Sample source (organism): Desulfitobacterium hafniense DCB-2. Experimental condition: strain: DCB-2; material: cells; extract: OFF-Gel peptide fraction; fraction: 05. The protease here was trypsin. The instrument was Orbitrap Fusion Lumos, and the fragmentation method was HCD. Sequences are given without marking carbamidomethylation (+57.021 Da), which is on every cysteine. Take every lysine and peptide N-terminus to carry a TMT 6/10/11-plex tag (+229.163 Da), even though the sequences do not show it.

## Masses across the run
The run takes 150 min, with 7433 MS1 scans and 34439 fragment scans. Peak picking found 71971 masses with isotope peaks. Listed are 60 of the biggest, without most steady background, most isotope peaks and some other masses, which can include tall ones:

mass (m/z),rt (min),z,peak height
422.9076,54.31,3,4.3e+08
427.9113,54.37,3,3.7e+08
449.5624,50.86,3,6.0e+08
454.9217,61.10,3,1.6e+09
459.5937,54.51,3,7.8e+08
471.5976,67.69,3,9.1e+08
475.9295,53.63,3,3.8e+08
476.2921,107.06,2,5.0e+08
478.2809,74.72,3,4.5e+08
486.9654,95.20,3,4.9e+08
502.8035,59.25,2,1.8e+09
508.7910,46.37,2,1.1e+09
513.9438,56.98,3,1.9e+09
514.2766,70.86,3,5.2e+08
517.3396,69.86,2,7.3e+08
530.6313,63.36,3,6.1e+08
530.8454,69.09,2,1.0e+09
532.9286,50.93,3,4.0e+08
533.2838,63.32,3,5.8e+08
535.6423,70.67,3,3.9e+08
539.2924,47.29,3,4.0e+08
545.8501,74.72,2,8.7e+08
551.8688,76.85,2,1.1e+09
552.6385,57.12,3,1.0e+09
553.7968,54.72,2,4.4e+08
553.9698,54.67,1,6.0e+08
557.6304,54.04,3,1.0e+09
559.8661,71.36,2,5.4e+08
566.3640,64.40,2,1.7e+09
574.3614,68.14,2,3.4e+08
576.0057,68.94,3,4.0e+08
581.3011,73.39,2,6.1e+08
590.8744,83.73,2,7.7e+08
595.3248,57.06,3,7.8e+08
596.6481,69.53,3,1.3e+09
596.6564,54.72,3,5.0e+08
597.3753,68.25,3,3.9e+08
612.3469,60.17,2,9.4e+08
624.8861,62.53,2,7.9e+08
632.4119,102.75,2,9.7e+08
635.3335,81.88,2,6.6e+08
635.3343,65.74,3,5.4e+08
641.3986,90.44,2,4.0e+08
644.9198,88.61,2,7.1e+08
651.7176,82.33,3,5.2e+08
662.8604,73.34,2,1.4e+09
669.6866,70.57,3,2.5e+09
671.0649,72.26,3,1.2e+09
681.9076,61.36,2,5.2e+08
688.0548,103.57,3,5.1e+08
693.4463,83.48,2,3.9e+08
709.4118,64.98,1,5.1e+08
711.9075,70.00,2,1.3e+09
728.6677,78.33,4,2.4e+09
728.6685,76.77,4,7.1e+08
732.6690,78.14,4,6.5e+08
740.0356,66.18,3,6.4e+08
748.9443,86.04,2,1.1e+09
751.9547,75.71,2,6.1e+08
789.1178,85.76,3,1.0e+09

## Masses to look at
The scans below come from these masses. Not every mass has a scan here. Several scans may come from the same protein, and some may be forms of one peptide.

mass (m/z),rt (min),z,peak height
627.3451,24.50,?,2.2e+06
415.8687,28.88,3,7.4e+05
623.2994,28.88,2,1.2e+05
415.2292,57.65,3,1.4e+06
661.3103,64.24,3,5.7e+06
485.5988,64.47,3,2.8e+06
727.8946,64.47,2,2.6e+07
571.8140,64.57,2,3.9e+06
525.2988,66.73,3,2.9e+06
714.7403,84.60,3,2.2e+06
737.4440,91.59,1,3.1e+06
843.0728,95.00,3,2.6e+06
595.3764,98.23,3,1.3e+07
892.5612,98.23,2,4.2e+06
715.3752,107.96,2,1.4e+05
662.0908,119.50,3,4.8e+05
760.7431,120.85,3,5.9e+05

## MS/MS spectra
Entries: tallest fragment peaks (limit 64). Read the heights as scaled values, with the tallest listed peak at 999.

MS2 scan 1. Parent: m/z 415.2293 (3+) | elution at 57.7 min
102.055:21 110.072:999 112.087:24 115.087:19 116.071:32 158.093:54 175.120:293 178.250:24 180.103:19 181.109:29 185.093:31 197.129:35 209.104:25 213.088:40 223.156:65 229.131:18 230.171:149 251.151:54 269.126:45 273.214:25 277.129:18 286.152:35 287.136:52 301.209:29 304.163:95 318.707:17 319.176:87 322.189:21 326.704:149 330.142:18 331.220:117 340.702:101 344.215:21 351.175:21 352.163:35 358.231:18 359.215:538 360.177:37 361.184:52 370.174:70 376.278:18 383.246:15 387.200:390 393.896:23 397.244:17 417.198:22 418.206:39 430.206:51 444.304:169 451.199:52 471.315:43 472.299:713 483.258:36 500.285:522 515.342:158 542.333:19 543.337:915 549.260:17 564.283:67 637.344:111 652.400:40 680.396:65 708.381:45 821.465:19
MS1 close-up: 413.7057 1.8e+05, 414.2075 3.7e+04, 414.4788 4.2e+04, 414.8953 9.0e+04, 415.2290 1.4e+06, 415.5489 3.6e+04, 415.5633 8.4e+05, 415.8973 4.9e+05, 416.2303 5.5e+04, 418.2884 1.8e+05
Proposed sequence: ELAHLM(ox)ER
Conf.: 99%
From: Stage 0 sporulation protein A homolog (Dhaf_4779, B8FZ22)
Annotated peaks: [(175.120, "y1"), (304.163, "y2"), (451.199, "y3"), (564.283, "y4"), (351.175, "y5²⁺"), (359.215, "b1"), (472.299, "b2"), (543.337, "b3"), (680.396, "b4"), (340.702, "b4²⁺"), (397.244, "b5²⁺"), (158.093, "y1-NH3"), (286.152, "y2-H2O"), (287.136, "y2-NH3"), (387.200, "y3-CH4SO"), (500.285, "y4-CH4SO"), (637.344, "y5-CH4SO"), (319.176, "y5-CH4SO²⁺"), (708.381, "y6-CH4SO"), (821.465, "y7-CH4SO"), (331.220, "a1"), (444.304, "a2"), (515.342, "a3"), (652.400, "a4"), (393.896, "precursor-CH4SO³⁺"), (181.109, "internal AH-CO"), (209.104, "internal AH"), (223.156, "internal HL-CO"), (251.151, "internal HL"), (322.189, "internal LAH"), (102.055, "imm(E)"), (110.072, "imm(H)"), (112.087, "imm(R-NH3)"), (230.171, "whole tag")]

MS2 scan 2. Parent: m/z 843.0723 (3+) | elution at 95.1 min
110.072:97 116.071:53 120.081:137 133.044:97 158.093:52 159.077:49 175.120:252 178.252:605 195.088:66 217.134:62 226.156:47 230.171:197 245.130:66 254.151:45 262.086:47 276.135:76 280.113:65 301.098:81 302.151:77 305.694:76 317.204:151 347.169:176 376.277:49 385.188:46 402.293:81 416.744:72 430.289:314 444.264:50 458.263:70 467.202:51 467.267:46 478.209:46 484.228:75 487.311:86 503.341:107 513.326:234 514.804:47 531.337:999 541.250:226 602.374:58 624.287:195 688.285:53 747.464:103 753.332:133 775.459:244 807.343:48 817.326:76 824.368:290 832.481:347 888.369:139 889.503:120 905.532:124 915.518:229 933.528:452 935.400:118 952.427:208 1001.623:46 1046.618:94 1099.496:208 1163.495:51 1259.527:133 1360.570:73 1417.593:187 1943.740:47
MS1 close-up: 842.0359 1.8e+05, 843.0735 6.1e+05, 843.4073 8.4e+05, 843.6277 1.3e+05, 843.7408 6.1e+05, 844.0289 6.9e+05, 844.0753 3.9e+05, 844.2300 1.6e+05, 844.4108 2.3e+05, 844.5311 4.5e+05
Proposed sequence: SLTPFGTLGTCFQAEM(ox)GHGDR
Conf.: 99%
From: UDP-N-acetylmuramoyl-tripeptide--D-alanyl-D-alanine ligase (murF, B8FT60)
Annotated peaks: [(175.120, "y1"), (347.169, "y3"), (484.228, "y4"), (541.250, "y5"), (688.285, "y6"), (817.326, "y7"), (888.369, "y8"), (1163.495, "y10"), (317.204, "b1"), (430.289, "b2"), (531.337, "b3"), (775.459, "b5"), (832.481, "b6"), (933.528, "b7"), (1046.618, "b8"), (158.093, "y1-NH3"), (467.202, "y4-NH3"), (624.287, "y6-CH4SO"), (753.332, "y7-CH4SO"), (824.368, "y8-CH4SO"), (952.427, "y9-CH4SO"), (1099.496, "y10-CH4SO"), (1259.527, "y11-CH4SO"), (1360.570, "y12-CH4SO"), (1417.593, "y13-CH4SO"), (513.326, "b3-H2O"), (915.518, "b7-H2O"), (402.293, "a2"), (503.341, "a3"), (747.464, "a5"), (905.532, "a7"), (159.077, "internal GT"), (195.088, "internal GH"), (217.134, "internal PF-CO"), (245.130, "internal PF"), (262.086, "internal TC"), (276.135, "internal FQ"), (302.151, "internal PFG"), (110.072, "imm(H)"), (120.081, "imm(F)"), (133.044, "imm(C(cam))"), (230.171, "whole tag")]

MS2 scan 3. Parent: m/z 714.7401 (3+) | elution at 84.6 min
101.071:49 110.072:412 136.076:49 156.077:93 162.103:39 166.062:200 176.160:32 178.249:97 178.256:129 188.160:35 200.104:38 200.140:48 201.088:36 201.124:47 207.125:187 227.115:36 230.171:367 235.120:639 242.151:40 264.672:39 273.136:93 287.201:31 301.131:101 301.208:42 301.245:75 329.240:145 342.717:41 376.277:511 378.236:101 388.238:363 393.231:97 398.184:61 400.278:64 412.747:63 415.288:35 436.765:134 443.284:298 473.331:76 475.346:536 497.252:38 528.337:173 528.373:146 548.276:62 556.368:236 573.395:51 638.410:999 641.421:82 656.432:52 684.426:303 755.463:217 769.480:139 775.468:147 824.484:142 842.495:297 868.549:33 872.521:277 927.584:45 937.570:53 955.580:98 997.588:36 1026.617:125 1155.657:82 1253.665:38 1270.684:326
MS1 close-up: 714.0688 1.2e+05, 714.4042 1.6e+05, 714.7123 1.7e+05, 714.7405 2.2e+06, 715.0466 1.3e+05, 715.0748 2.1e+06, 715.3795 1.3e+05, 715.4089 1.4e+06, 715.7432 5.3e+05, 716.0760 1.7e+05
Proposed sequence: VNIQASLAEDPHYVK
Conf.: 99%
From: histidine kinase (Dhaf_0286, B8G0T5)
Annotated peaks: [(376.277, "y1"), (475.346, "y2"), (638.410, "y3"), (775.468, "y4"), (388.238, "y4²⁺"), (872.521, "y5"), (436.765, "y5²⁺"), (329.240, "b1"), (443.284, "b2"), (556.368, "b3"), (684.426, "b4"), (755.463, "b5"), (842.495, "b6"), (955.580, "b7"), (1026.617, "b8"), (1155.657, "b9"), (1270.684, "b10"), (824.484, "b6-H2O"), (937.570, "b7-H2O"), (1253.665, "b10-NH3"), (301.245, "a1"), (415.288, "a2"), (528.373, "a3"), (656.432, "a4"), (927.584, "a7"), (200.104, "internal QA"), (201.088, "internal AE"), (201.124, "internal SL"), (207.125, "internal PH-CO"), (235.120, "internal PH"), (242.151, "internal IQ"), (273.136, "internal HY-CO"), (301.131, "internal HY"), (398.184, "internal PHY"), (497.252, "internal PHYV"), (101.071, "imm(Q)"), (110.072, "imm(H)"), (136.076, "imm(Y)"), (230.171, "whole tag")]

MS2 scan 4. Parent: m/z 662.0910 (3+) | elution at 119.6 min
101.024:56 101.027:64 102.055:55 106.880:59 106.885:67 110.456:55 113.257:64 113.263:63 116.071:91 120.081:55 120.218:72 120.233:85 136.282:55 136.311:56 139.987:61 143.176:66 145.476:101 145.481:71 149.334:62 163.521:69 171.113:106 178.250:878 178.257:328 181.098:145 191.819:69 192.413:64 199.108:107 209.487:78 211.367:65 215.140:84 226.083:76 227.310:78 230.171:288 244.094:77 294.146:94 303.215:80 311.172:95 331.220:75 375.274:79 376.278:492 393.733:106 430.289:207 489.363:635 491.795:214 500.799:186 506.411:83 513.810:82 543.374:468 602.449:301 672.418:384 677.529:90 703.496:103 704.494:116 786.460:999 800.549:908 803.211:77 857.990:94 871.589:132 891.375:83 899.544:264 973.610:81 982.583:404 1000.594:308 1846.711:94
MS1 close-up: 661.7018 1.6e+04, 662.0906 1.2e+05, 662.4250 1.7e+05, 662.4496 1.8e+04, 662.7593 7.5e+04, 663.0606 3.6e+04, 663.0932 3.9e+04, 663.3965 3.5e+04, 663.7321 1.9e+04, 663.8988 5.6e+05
Proposed sequence: TVLENLTLAPTLIK
Conf.: 99%
From: ABC transporter related (Dhaf_1042, B8FZM8)
Annotated peaks: [(376.278, "y1"), (489.363, "y2"), (602.449, "y3"), (703.496, "y4"), (800.549, "y5"), (871.589, "y6"), (331.220, "b1"), (430.289, "b2"), (543.374, "b3"), (672.418, "b4"), (786.460, "b5"), (899.544, "b6"), (1000.594, "b7"), (982.583, "b7-H2O"), (171.113, "internal PT-CO"), (181.098, "internal PT-H2O"), (199.108, "internal PT"), (215.140, "internal LT"), (226.083, "internal EN-H2O"), (244.094, "internal EN"), (102.055, "imm(E)"), (230.171, "whole tag")]

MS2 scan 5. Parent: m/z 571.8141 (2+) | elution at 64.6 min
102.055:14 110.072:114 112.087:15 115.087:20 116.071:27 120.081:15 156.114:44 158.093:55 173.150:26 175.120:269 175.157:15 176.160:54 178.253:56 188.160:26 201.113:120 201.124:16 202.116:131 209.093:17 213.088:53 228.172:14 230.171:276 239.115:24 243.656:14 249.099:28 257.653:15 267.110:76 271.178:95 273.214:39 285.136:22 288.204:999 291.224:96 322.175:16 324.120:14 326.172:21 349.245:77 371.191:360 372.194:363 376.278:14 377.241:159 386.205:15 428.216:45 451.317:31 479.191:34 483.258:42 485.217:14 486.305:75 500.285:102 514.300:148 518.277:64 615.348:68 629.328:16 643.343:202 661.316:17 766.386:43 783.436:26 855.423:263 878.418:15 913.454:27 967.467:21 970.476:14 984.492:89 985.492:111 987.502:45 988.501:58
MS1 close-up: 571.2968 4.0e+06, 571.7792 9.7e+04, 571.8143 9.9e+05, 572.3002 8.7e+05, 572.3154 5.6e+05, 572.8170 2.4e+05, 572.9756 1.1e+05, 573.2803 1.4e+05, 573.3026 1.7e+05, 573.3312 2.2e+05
Proposed sequence: FHEPDLR
Conf.: 95%
From: UDP-N-acetylmuramoyl-tripeptide--D-alanyl-D-alanine ligase (murF, B8FT60)
Annotated peaks: [(175.120, "y1"), (288.204, "y2"), (500.285, "y4"), (629.328, "y5"), (766.386, "y6"), (377.241, "b1"), (514.300, "b2"), (643.343, "b3"), (855.423, "b5"), (428.216, "b5²⁺"), (158.093, "y1-NH3"), (271.178, "y2-NH3"), (386.205, "y3-NH3"), (483.258, "y4-NH3"), (349.245, "a1"), (486.305, "a2"), (615.348, "a3"), (213.088, "internal PD"), (239.115, "internal HE-CO"), (249.099, "internal HE-H2O"), (267.110, "internal HE"), (326.172, "internal PDL"), (479.191, "internal HEPD"), (102.055, "imm(E)"), (110.072, "imm(H)"), (112.087, "imm(R-NH3)"), (120.081, "imm(F)"), (230.171, "whole tag")]

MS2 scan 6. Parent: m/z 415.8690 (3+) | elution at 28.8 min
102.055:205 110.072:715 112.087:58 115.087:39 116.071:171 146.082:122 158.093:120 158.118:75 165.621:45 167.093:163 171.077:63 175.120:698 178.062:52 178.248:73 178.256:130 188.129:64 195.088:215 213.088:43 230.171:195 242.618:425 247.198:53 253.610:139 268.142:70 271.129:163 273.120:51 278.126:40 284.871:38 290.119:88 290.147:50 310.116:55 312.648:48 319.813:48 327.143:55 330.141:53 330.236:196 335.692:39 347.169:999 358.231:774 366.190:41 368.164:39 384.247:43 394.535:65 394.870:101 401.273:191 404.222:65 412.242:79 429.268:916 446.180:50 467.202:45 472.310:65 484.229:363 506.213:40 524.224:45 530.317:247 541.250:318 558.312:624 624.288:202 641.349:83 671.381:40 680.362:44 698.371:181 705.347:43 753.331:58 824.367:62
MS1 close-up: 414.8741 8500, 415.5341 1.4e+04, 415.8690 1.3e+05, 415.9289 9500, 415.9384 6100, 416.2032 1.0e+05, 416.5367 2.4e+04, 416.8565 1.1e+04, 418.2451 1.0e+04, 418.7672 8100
Relative to scan 2, the neutral mass is about 1281.61 Da lighter. Shared peaks include scan 2's y1, y3, y4 and y5.
Proposed sequence: QAEM(ox)GHGDR
Conf.: 99%
From: UDP-N-acetylmuramoyl-tripeptide--D-alanyl-D-alanine ligase (murF, B8FT60)
Annotated peaks: [(175.120, "y1"), (290.147, "y2"), (347.169, "y3"), (484.229, "y4"), (242.618, "y4²⁺"), (541.250, "y5"), (271.129, "y5²⁺"), (358.231, "b1"), (429.268, "b2"), (558.312, "b3"), (705.347, "b4"), (158.093, "y1-NH3"), (273.120, "y2-NH3"), (330.141, "y3-NH3"), (467.202, "y4-NH3"), (524.224, "y5-NH3"), (624.288, "y6-CH4SO"), (753.331, "y7-CH4SO"), (824.367, "y8-CH4SO"), (412.242, "b2-NH3"), (641.349, "b4-CH4SO"), (698.371, "b5-CH4SO"), (330.236, "a1"), (401.273, "a2"), (530.317, "a3"), (394.535, "precursor-CH4SO³⁺"), (167.093, "internal GH-CO"), (195.088, "internal GH"), (310.116, "internal HGD"), (102.055, "imm(E)"), (110.072, "imm(H)"), (112.087, "imm(R-NH3)"), (230.171, "whole tag")]

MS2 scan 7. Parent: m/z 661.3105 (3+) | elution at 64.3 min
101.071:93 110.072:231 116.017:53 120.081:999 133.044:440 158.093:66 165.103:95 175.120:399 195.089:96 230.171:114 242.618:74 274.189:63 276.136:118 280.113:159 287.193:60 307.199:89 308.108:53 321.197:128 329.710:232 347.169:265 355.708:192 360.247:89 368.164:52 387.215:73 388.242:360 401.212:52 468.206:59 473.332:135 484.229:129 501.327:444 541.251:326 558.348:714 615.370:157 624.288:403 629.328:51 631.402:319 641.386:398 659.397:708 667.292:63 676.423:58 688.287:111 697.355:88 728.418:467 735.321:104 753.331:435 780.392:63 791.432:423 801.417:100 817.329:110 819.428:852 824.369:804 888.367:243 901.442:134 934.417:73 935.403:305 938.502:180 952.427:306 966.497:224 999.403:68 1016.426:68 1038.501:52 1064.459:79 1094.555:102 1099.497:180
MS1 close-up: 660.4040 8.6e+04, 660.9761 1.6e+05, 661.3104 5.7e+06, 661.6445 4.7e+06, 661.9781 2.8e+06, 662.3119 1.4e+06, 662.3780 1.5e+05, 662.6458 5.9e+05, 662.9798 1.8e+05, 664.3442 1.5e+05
Compared with scan 2, this peptide measures about 545.29 Da lighter. Shared peaks include that scan's y1, y3, y4, y5, y6, y7 and y8. Shifted by that mass: scan 2's b6 to 287.193 (b1 here), b7 to 388.242 (b2 here), b8 to 501.327 (b3 here).
Proposed sequence: GTLGTCFQAEM(ox)GHGDR
Conf.: 99%
From: UDP-N-acetylmuramoyl-tripeptide--D-alanyl-D-alanine ligase (murF, B8FT60)
Annotated peaks: [(175.120, "y1"), (347.169, "y3"), (484.229, "y4"), (242.618, "y4²⁺"), (541.251, "y5"), (688.287, "y6"), (817.329, "y7"), (888.367, "y8"), (1016.426, "y9"), (287.193, "b1"), (388.242, "b2"), (501.327, "b3"), (558.348, "b4"), (659.397, "b5"), (819.428, "b6"), (966.497, "b7"), (1094.555, "b8"), (158.093, "y1-NH3"), (624.288, "y6-CH4SO"), (753.331, "y7-CH4SO"), (824.369, "y8-CH4SO"), (952.427, "y9-CH4SO"), (999.403, "y9-NH3"), (1099.497, "y10-CH4SO"), (641.386, "b5-H2O"), (801.417, "b6-H2O"), (360.247, "a2"), (473.332, "a3"), (631.402, "a5"), (791.432, "a6"), (938.502, "a7"), (195.089, "internal GH"), (276.136, "internal FQ"), (280.113, "internal CF-CO"), (308.108, "internal CF"), (101.071, "imm(Q)"), (110.072, "imm(H)"), (120.081, "imm(F)"), (133.044, "imm(C(cam))"), (230.171, "whole tag")]

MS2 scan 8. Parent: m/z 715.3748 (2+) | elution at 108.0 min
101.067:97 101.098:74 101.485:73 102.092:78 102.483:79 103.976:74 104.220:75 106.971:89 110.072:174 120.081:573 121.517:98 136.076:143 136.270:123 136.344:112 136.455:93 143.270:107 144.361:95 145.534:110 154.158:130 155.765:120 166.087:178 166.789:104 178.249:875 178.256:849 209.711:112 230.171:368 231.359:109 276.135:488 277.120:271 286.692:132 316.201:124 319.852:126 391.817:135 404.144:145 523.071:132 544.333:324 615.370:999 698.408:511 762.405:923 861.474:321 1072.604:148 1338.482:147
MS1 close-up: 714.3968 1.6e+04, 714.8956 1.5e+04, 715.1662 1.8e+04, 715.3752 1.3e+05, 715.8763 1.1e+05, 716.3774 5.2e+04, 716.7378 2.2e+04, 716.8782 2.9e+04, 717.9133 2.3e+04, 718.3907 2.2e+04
Proposed sequence: QSVAM(ox)VFQQF
Conf.: 99%
From: ABC transporter related (Dhaf_1042, B8FZM8)
Annotated peaks: [(166.087, "y1"), (544.333, "b3"), (615.370, "b4"), (762.405, "b5"), (861.474, "b6"), (276.135, "y2-H2O"), (277.120, "y2-NH3"), (698.408, "b5-CH4SO"), (1072.604, "b8-CH4SO"), (120.081, "imm(F)"), (230.171, "whole tag")]

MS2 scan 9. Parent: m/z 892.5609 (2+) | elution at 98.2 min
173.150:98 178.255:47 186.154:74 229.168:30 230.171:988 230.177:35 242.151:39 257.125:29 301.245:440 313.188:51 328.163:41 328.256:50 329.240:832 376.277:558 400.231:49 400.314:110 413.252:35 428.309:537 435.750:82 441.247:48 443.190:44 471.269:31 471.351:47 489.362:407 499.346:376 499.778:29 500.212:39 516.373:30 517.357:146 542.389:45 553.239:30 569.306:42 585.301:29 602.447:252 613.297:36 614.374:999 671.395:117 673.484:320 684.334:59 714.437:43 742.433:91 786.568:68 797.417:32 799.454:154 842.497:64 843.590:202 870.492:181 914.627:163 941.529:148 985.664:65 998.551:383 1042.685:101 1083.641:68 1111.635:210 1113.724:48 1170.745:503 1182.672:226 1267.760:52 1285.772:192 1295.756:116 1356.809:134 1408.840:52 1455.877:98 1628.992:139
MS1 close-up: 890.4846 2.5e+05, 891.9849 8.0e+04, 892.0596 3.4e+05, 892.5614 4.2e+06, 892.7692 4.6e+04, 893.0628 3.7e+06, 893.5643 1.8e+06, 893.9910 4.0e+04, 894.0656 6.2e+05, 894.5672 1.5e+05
Proposed sequence: VVAN(deam)GAGAAGIAIIK
Conf.: 99%
From: Malate dehydrogenase (Oxaloacetate-decarboxylating) (NADP(+)) (Dhaf_3085, B8G047)
Annotated peaks: [(376.277, "y1"), (489.362, "y2"), (602.447, "y3"), (673.484, "y4"), (786.568, "y5"), (843.590, "y6"), (914.627, "y7"), (985.664, "y8"), (1042.685, "y9"), (1113.724, "y10"), (1170.745, "y11"), (1285.772, "y12"), (1356.809, "y13"), (1455.877, "y14"), (329.240, "b1"), (428.309, "b2"), (499.346, "b3"), (614.374, "b4"), (671.395, "b5"), (742.433, "b6"), (799.454, "b7"), (870.492, "b8"), (941.529, "b9"), (998.551, "b10"), (1111.635, "b11"), (1182.672, "b12"), (1295.756, "b13"), (1408.840, "b14"), (301.245, "a1"), (400.314, "a2"), (471.351, "a3"), (714.437, "a6"), (842.497, "a8"), (1083.641, "a11"), (1267.760, "a13"), (242.151, "internal AGI"), (257.125, "internal GAGA"), (313.188, "internal AAGI"), (230.171, "whole tag")]

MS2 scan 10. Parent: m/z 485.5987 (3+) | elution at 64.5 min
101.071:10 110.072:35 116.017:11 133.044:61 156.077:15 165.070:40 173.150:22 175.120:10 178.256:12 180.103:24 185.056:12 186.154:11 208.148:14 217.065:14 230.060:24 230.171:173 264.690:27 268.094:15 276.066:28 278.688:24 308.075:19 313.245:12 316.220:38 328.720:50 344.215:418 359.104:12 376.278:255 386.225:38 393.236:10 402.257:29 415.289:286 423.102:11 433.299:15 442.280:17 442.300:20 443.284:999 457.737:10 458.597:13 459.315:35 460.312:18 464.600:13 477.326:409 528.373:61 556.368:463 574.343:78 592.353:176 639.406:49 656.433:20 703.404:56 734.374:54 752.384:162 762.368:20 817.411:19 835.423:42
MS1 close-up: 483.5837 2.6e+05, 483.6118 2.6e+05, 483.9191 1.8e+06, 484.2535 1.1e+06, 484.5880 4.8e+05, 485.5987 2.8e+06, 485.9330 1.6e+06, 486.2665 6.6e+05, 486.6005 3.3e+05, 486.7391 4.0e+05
Proposed sequence: NVIM(ox)CDTK
Conf.: 99%
From: Malate dehydrogenase (Oxaloacetate-decarboxylating) (NADP(+)) (Dhaf_3085, B8G047)
Annotated peaks: [(376.278, "y1"), (477.326, "y2"), (592.353, "y3"), (752.384, "y4"), (344.215, "b1"), (443.284, "b2"), (556.368, "b3"), (703.404, "b4"), (459.315, "y2-H2O"), (574.343, "y3-H2O"), (734.374, "y4-H2O"), (835.423, "y5-CH4SO"), (639.406, "b4-CH4SO"), (316.220, "a1"), (415.289, "a2"), (528.373, "a3"), (276.066, "internal CD"), (308.075, "internal M(ox)C"), (423.102, "internal M(ox)CD"), (133.044, "imm(C(cam))"), (230.171, "whole tag")]

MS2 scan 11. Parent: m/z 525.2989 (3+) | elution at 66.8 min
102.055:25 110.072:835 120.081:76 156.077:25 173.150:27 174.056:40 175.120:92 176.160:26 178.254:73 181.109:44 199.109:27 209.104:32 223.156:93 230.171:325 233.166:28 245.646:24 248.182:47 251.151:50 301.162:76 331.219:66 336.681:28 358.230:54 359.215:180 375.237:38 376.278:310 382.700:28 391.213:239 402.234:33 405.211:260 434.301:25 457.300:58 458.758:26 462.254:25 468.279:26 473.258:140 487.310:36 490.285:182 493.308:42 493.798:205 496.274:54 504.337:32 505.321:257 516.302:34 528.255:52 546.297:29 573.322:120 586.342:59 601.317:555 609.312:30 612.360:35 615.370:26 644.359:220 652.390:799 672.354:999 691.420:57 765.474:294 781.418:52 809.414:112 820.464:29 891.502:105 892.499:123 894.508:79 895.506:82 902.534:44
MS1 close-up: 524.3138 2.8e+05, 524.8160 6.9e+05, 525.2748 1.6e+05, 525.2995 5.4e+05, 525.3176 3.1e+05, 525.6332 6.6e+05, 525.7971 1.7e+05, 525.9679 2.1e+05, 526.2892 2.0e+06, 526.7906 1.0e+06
Proposed sequence: ENQAHIFEK
Conf.: 99%
From: histidine kinase (Dhaf_0286, B8G0T5)
Annotated peaks: [(376.278, "y1"), (505.321, "y2"), (652.390, "y3"), (765.474, "y4"), (902.534, "y5"), (359.215, "b1"), (473.258, "b2"), (601.317, "b3"), (672.354, "b4"), (809.414, "b5"), (405.211, "b5²⁺"), (487.310, "y2-H2O"), (331.219, "a1"), (573.322, "a3"), (644.359, "a4"), (781.418, "a5"), (181.109, "internal AH-CO"), (209.104, "internal AH"), (223.156, "internal HI-CO"), (251.151, "internal HI"), (102.055, "imm(E)"), (110.072, "imm(H)"), (120.081, "imm(F)"), (230.171, "whole tag")]

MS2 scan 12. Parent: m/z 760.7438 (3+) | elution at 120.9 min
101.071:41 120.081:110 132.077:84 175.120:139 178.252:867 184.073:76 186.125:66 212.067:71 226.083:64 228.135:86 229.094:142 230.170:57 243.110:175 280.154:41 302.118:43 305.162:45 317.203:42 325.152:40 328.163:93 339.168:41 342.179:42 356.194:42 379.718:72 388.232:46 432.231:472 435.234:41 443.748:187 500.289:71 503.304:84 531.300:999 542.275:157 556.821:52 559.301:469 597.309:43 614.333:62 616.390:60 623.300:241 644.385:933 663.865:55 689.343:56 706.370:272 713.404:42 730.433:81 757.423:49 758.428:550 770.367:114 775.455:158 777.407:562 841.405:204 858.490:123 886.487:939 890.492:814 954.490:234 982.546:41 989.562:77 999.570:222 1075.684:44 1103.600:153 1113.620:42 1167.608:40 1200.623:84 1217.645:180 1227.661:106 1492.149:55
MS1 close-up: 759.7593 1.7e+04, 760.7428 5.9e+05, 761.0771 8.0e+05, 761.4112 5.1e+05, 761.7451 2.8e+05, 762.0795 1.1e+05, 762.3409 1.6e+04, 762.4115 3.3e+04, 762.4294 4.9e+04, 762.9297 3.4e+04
Proposed sequence: SDVINQINNVLAFPGM(ox)FR
Conf.: 99%
From: Malate dehydrogenase (Oxaloacetate-decarboxylating) (NADP(+)) (Dhaf_3085, B8G047)
Annotated peaks: [(175.120, "y1"), (623.300, "y5"), (770.367, "y6"), (841.405, "y7"), (954.490, "y8"), (1167.608, "y10"), (317.203, "b1"), (432.231, "b2"), (531.300, "b3"), (644.385, "b4"), (758.428, "b5"), (886.487, "b6"), (999.570, "b7"), (1113.620, "b8"), (1227.661, "b9"), (305.162, "y2-NH3"), (559.301, "y5-CH4SO"), (706.370, "y6-CH4SO"), (777.407, "y7-CH4SO"), (890.492, "y8-CH4SO"), (989.562, "y9-CH4SO"), (1103.600, "y10-CH4SO"), (1217.645, "y11-CH4SO"), (982.546, "b7-NH3"), (503.304, "a3"), (616.390, "a4"), (730.433, "a5"), (858.490, "a6"), (228.135, "internal IN"), (229.094, "internal NN"), (243.110, "internal NQ"), (302.118, "internal PGM(ox)"), (328.163, "internal NNV"), (342.179, "internal INN"), (356.194, "internal INQ"), (101.071, "imm(Q)"), (120.081, "imm(F)"), (230.170, "whole tag")]

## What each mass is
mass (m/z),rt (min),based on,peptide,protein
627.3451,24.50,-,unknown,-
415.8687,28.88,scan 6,QAEM(ox)GHGDR,murF
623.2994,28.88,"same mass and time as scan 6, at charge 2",QAEM(ox)GHGDR,murF
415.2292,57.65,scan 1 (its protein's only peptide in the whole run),ELAHLM(ox)ER,Stage 0 sporulation protein A homolog (B8FZ22) (rests on one peptide)
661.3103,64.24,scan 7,GTLGTCFQAEM(ox)GHGDR,murF
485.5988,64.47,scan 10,NVIM(ox)CDTK,Malate dehydrogenase (Oxaloacetate-decarboxylating) (NADP(+)) (B8G047)
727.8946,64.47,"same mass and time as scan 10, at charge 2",NVIM(ox)CDTK,Malate dehydrogenase (Oxaloacetate-decarboxylating) (NADP(+)) (B8G047)
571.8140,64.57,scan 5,FHEPDLR,murF
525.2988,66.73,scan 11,ENQAHIFEK,histidine kinase (B8G0T5)
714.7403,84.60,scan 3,VNIQASLAEDPHYVK,histidine kinase (B8G0T5)
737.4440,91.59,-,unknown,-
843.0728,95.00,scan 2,SLTPFGTLGTCFQAEM(ox)GHGDR,murF
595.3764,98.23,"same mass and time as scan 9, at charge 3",VVAN(deam)GAGAAGIAIIK,Malate dehydrogenase (Oxaloacetate-decarboxylating) (NADP(+)) (B8G047)
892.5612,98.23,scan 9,VVAN(deam)GAGAAGIAIIK,Malate dehydrogenase (Oxaloacetate-decarboxylating) (NADP(+)) (B8G047)
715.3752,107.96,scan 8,QSVAM(ox)VFQQF,ABC transporter related (B8FZM8)
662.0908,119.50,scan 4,TVLENLTLAPTLIK,ABC transporter related (B8FZM8)
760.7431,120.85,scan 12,SDVINQINNVLAFPGM(ox)FR,Malate dehydrogenase (Oxaloacetate-decarboxylating) (NADP(+)) (B8G047)

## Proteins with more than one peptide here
- Scans 2, 5, 6 and 7: 4 peptides of UDP-N-acetylmuramoyl-tripeptide--D-alanyl-D-alanine ligase (murF, B8FT60). These scans cover residues 252-258 and 261-281 of its 482 residues.
- Scans 3 and 11: 2 peptides of histidine kinase (Dhaf_0286, B8G0T5). These scans cover residues 487-501 and 514-522 of its 582 residues.
- Scans 4 and 8: 2 peptides of ABC transporter related (Dhaf_1042, B8FZM8). These scans cover residues 77-86 and 93-106 of its 241 residues.
- Scans 9, 10 and 12: 3 peptides of Malate dehydrogenase (Oxaloacetate-decarboxylating) (NADP(+)) (Dhaf_3085, B8G047). These scans cover residues 193-207, 216-223 and 316-333 of its 418 residues.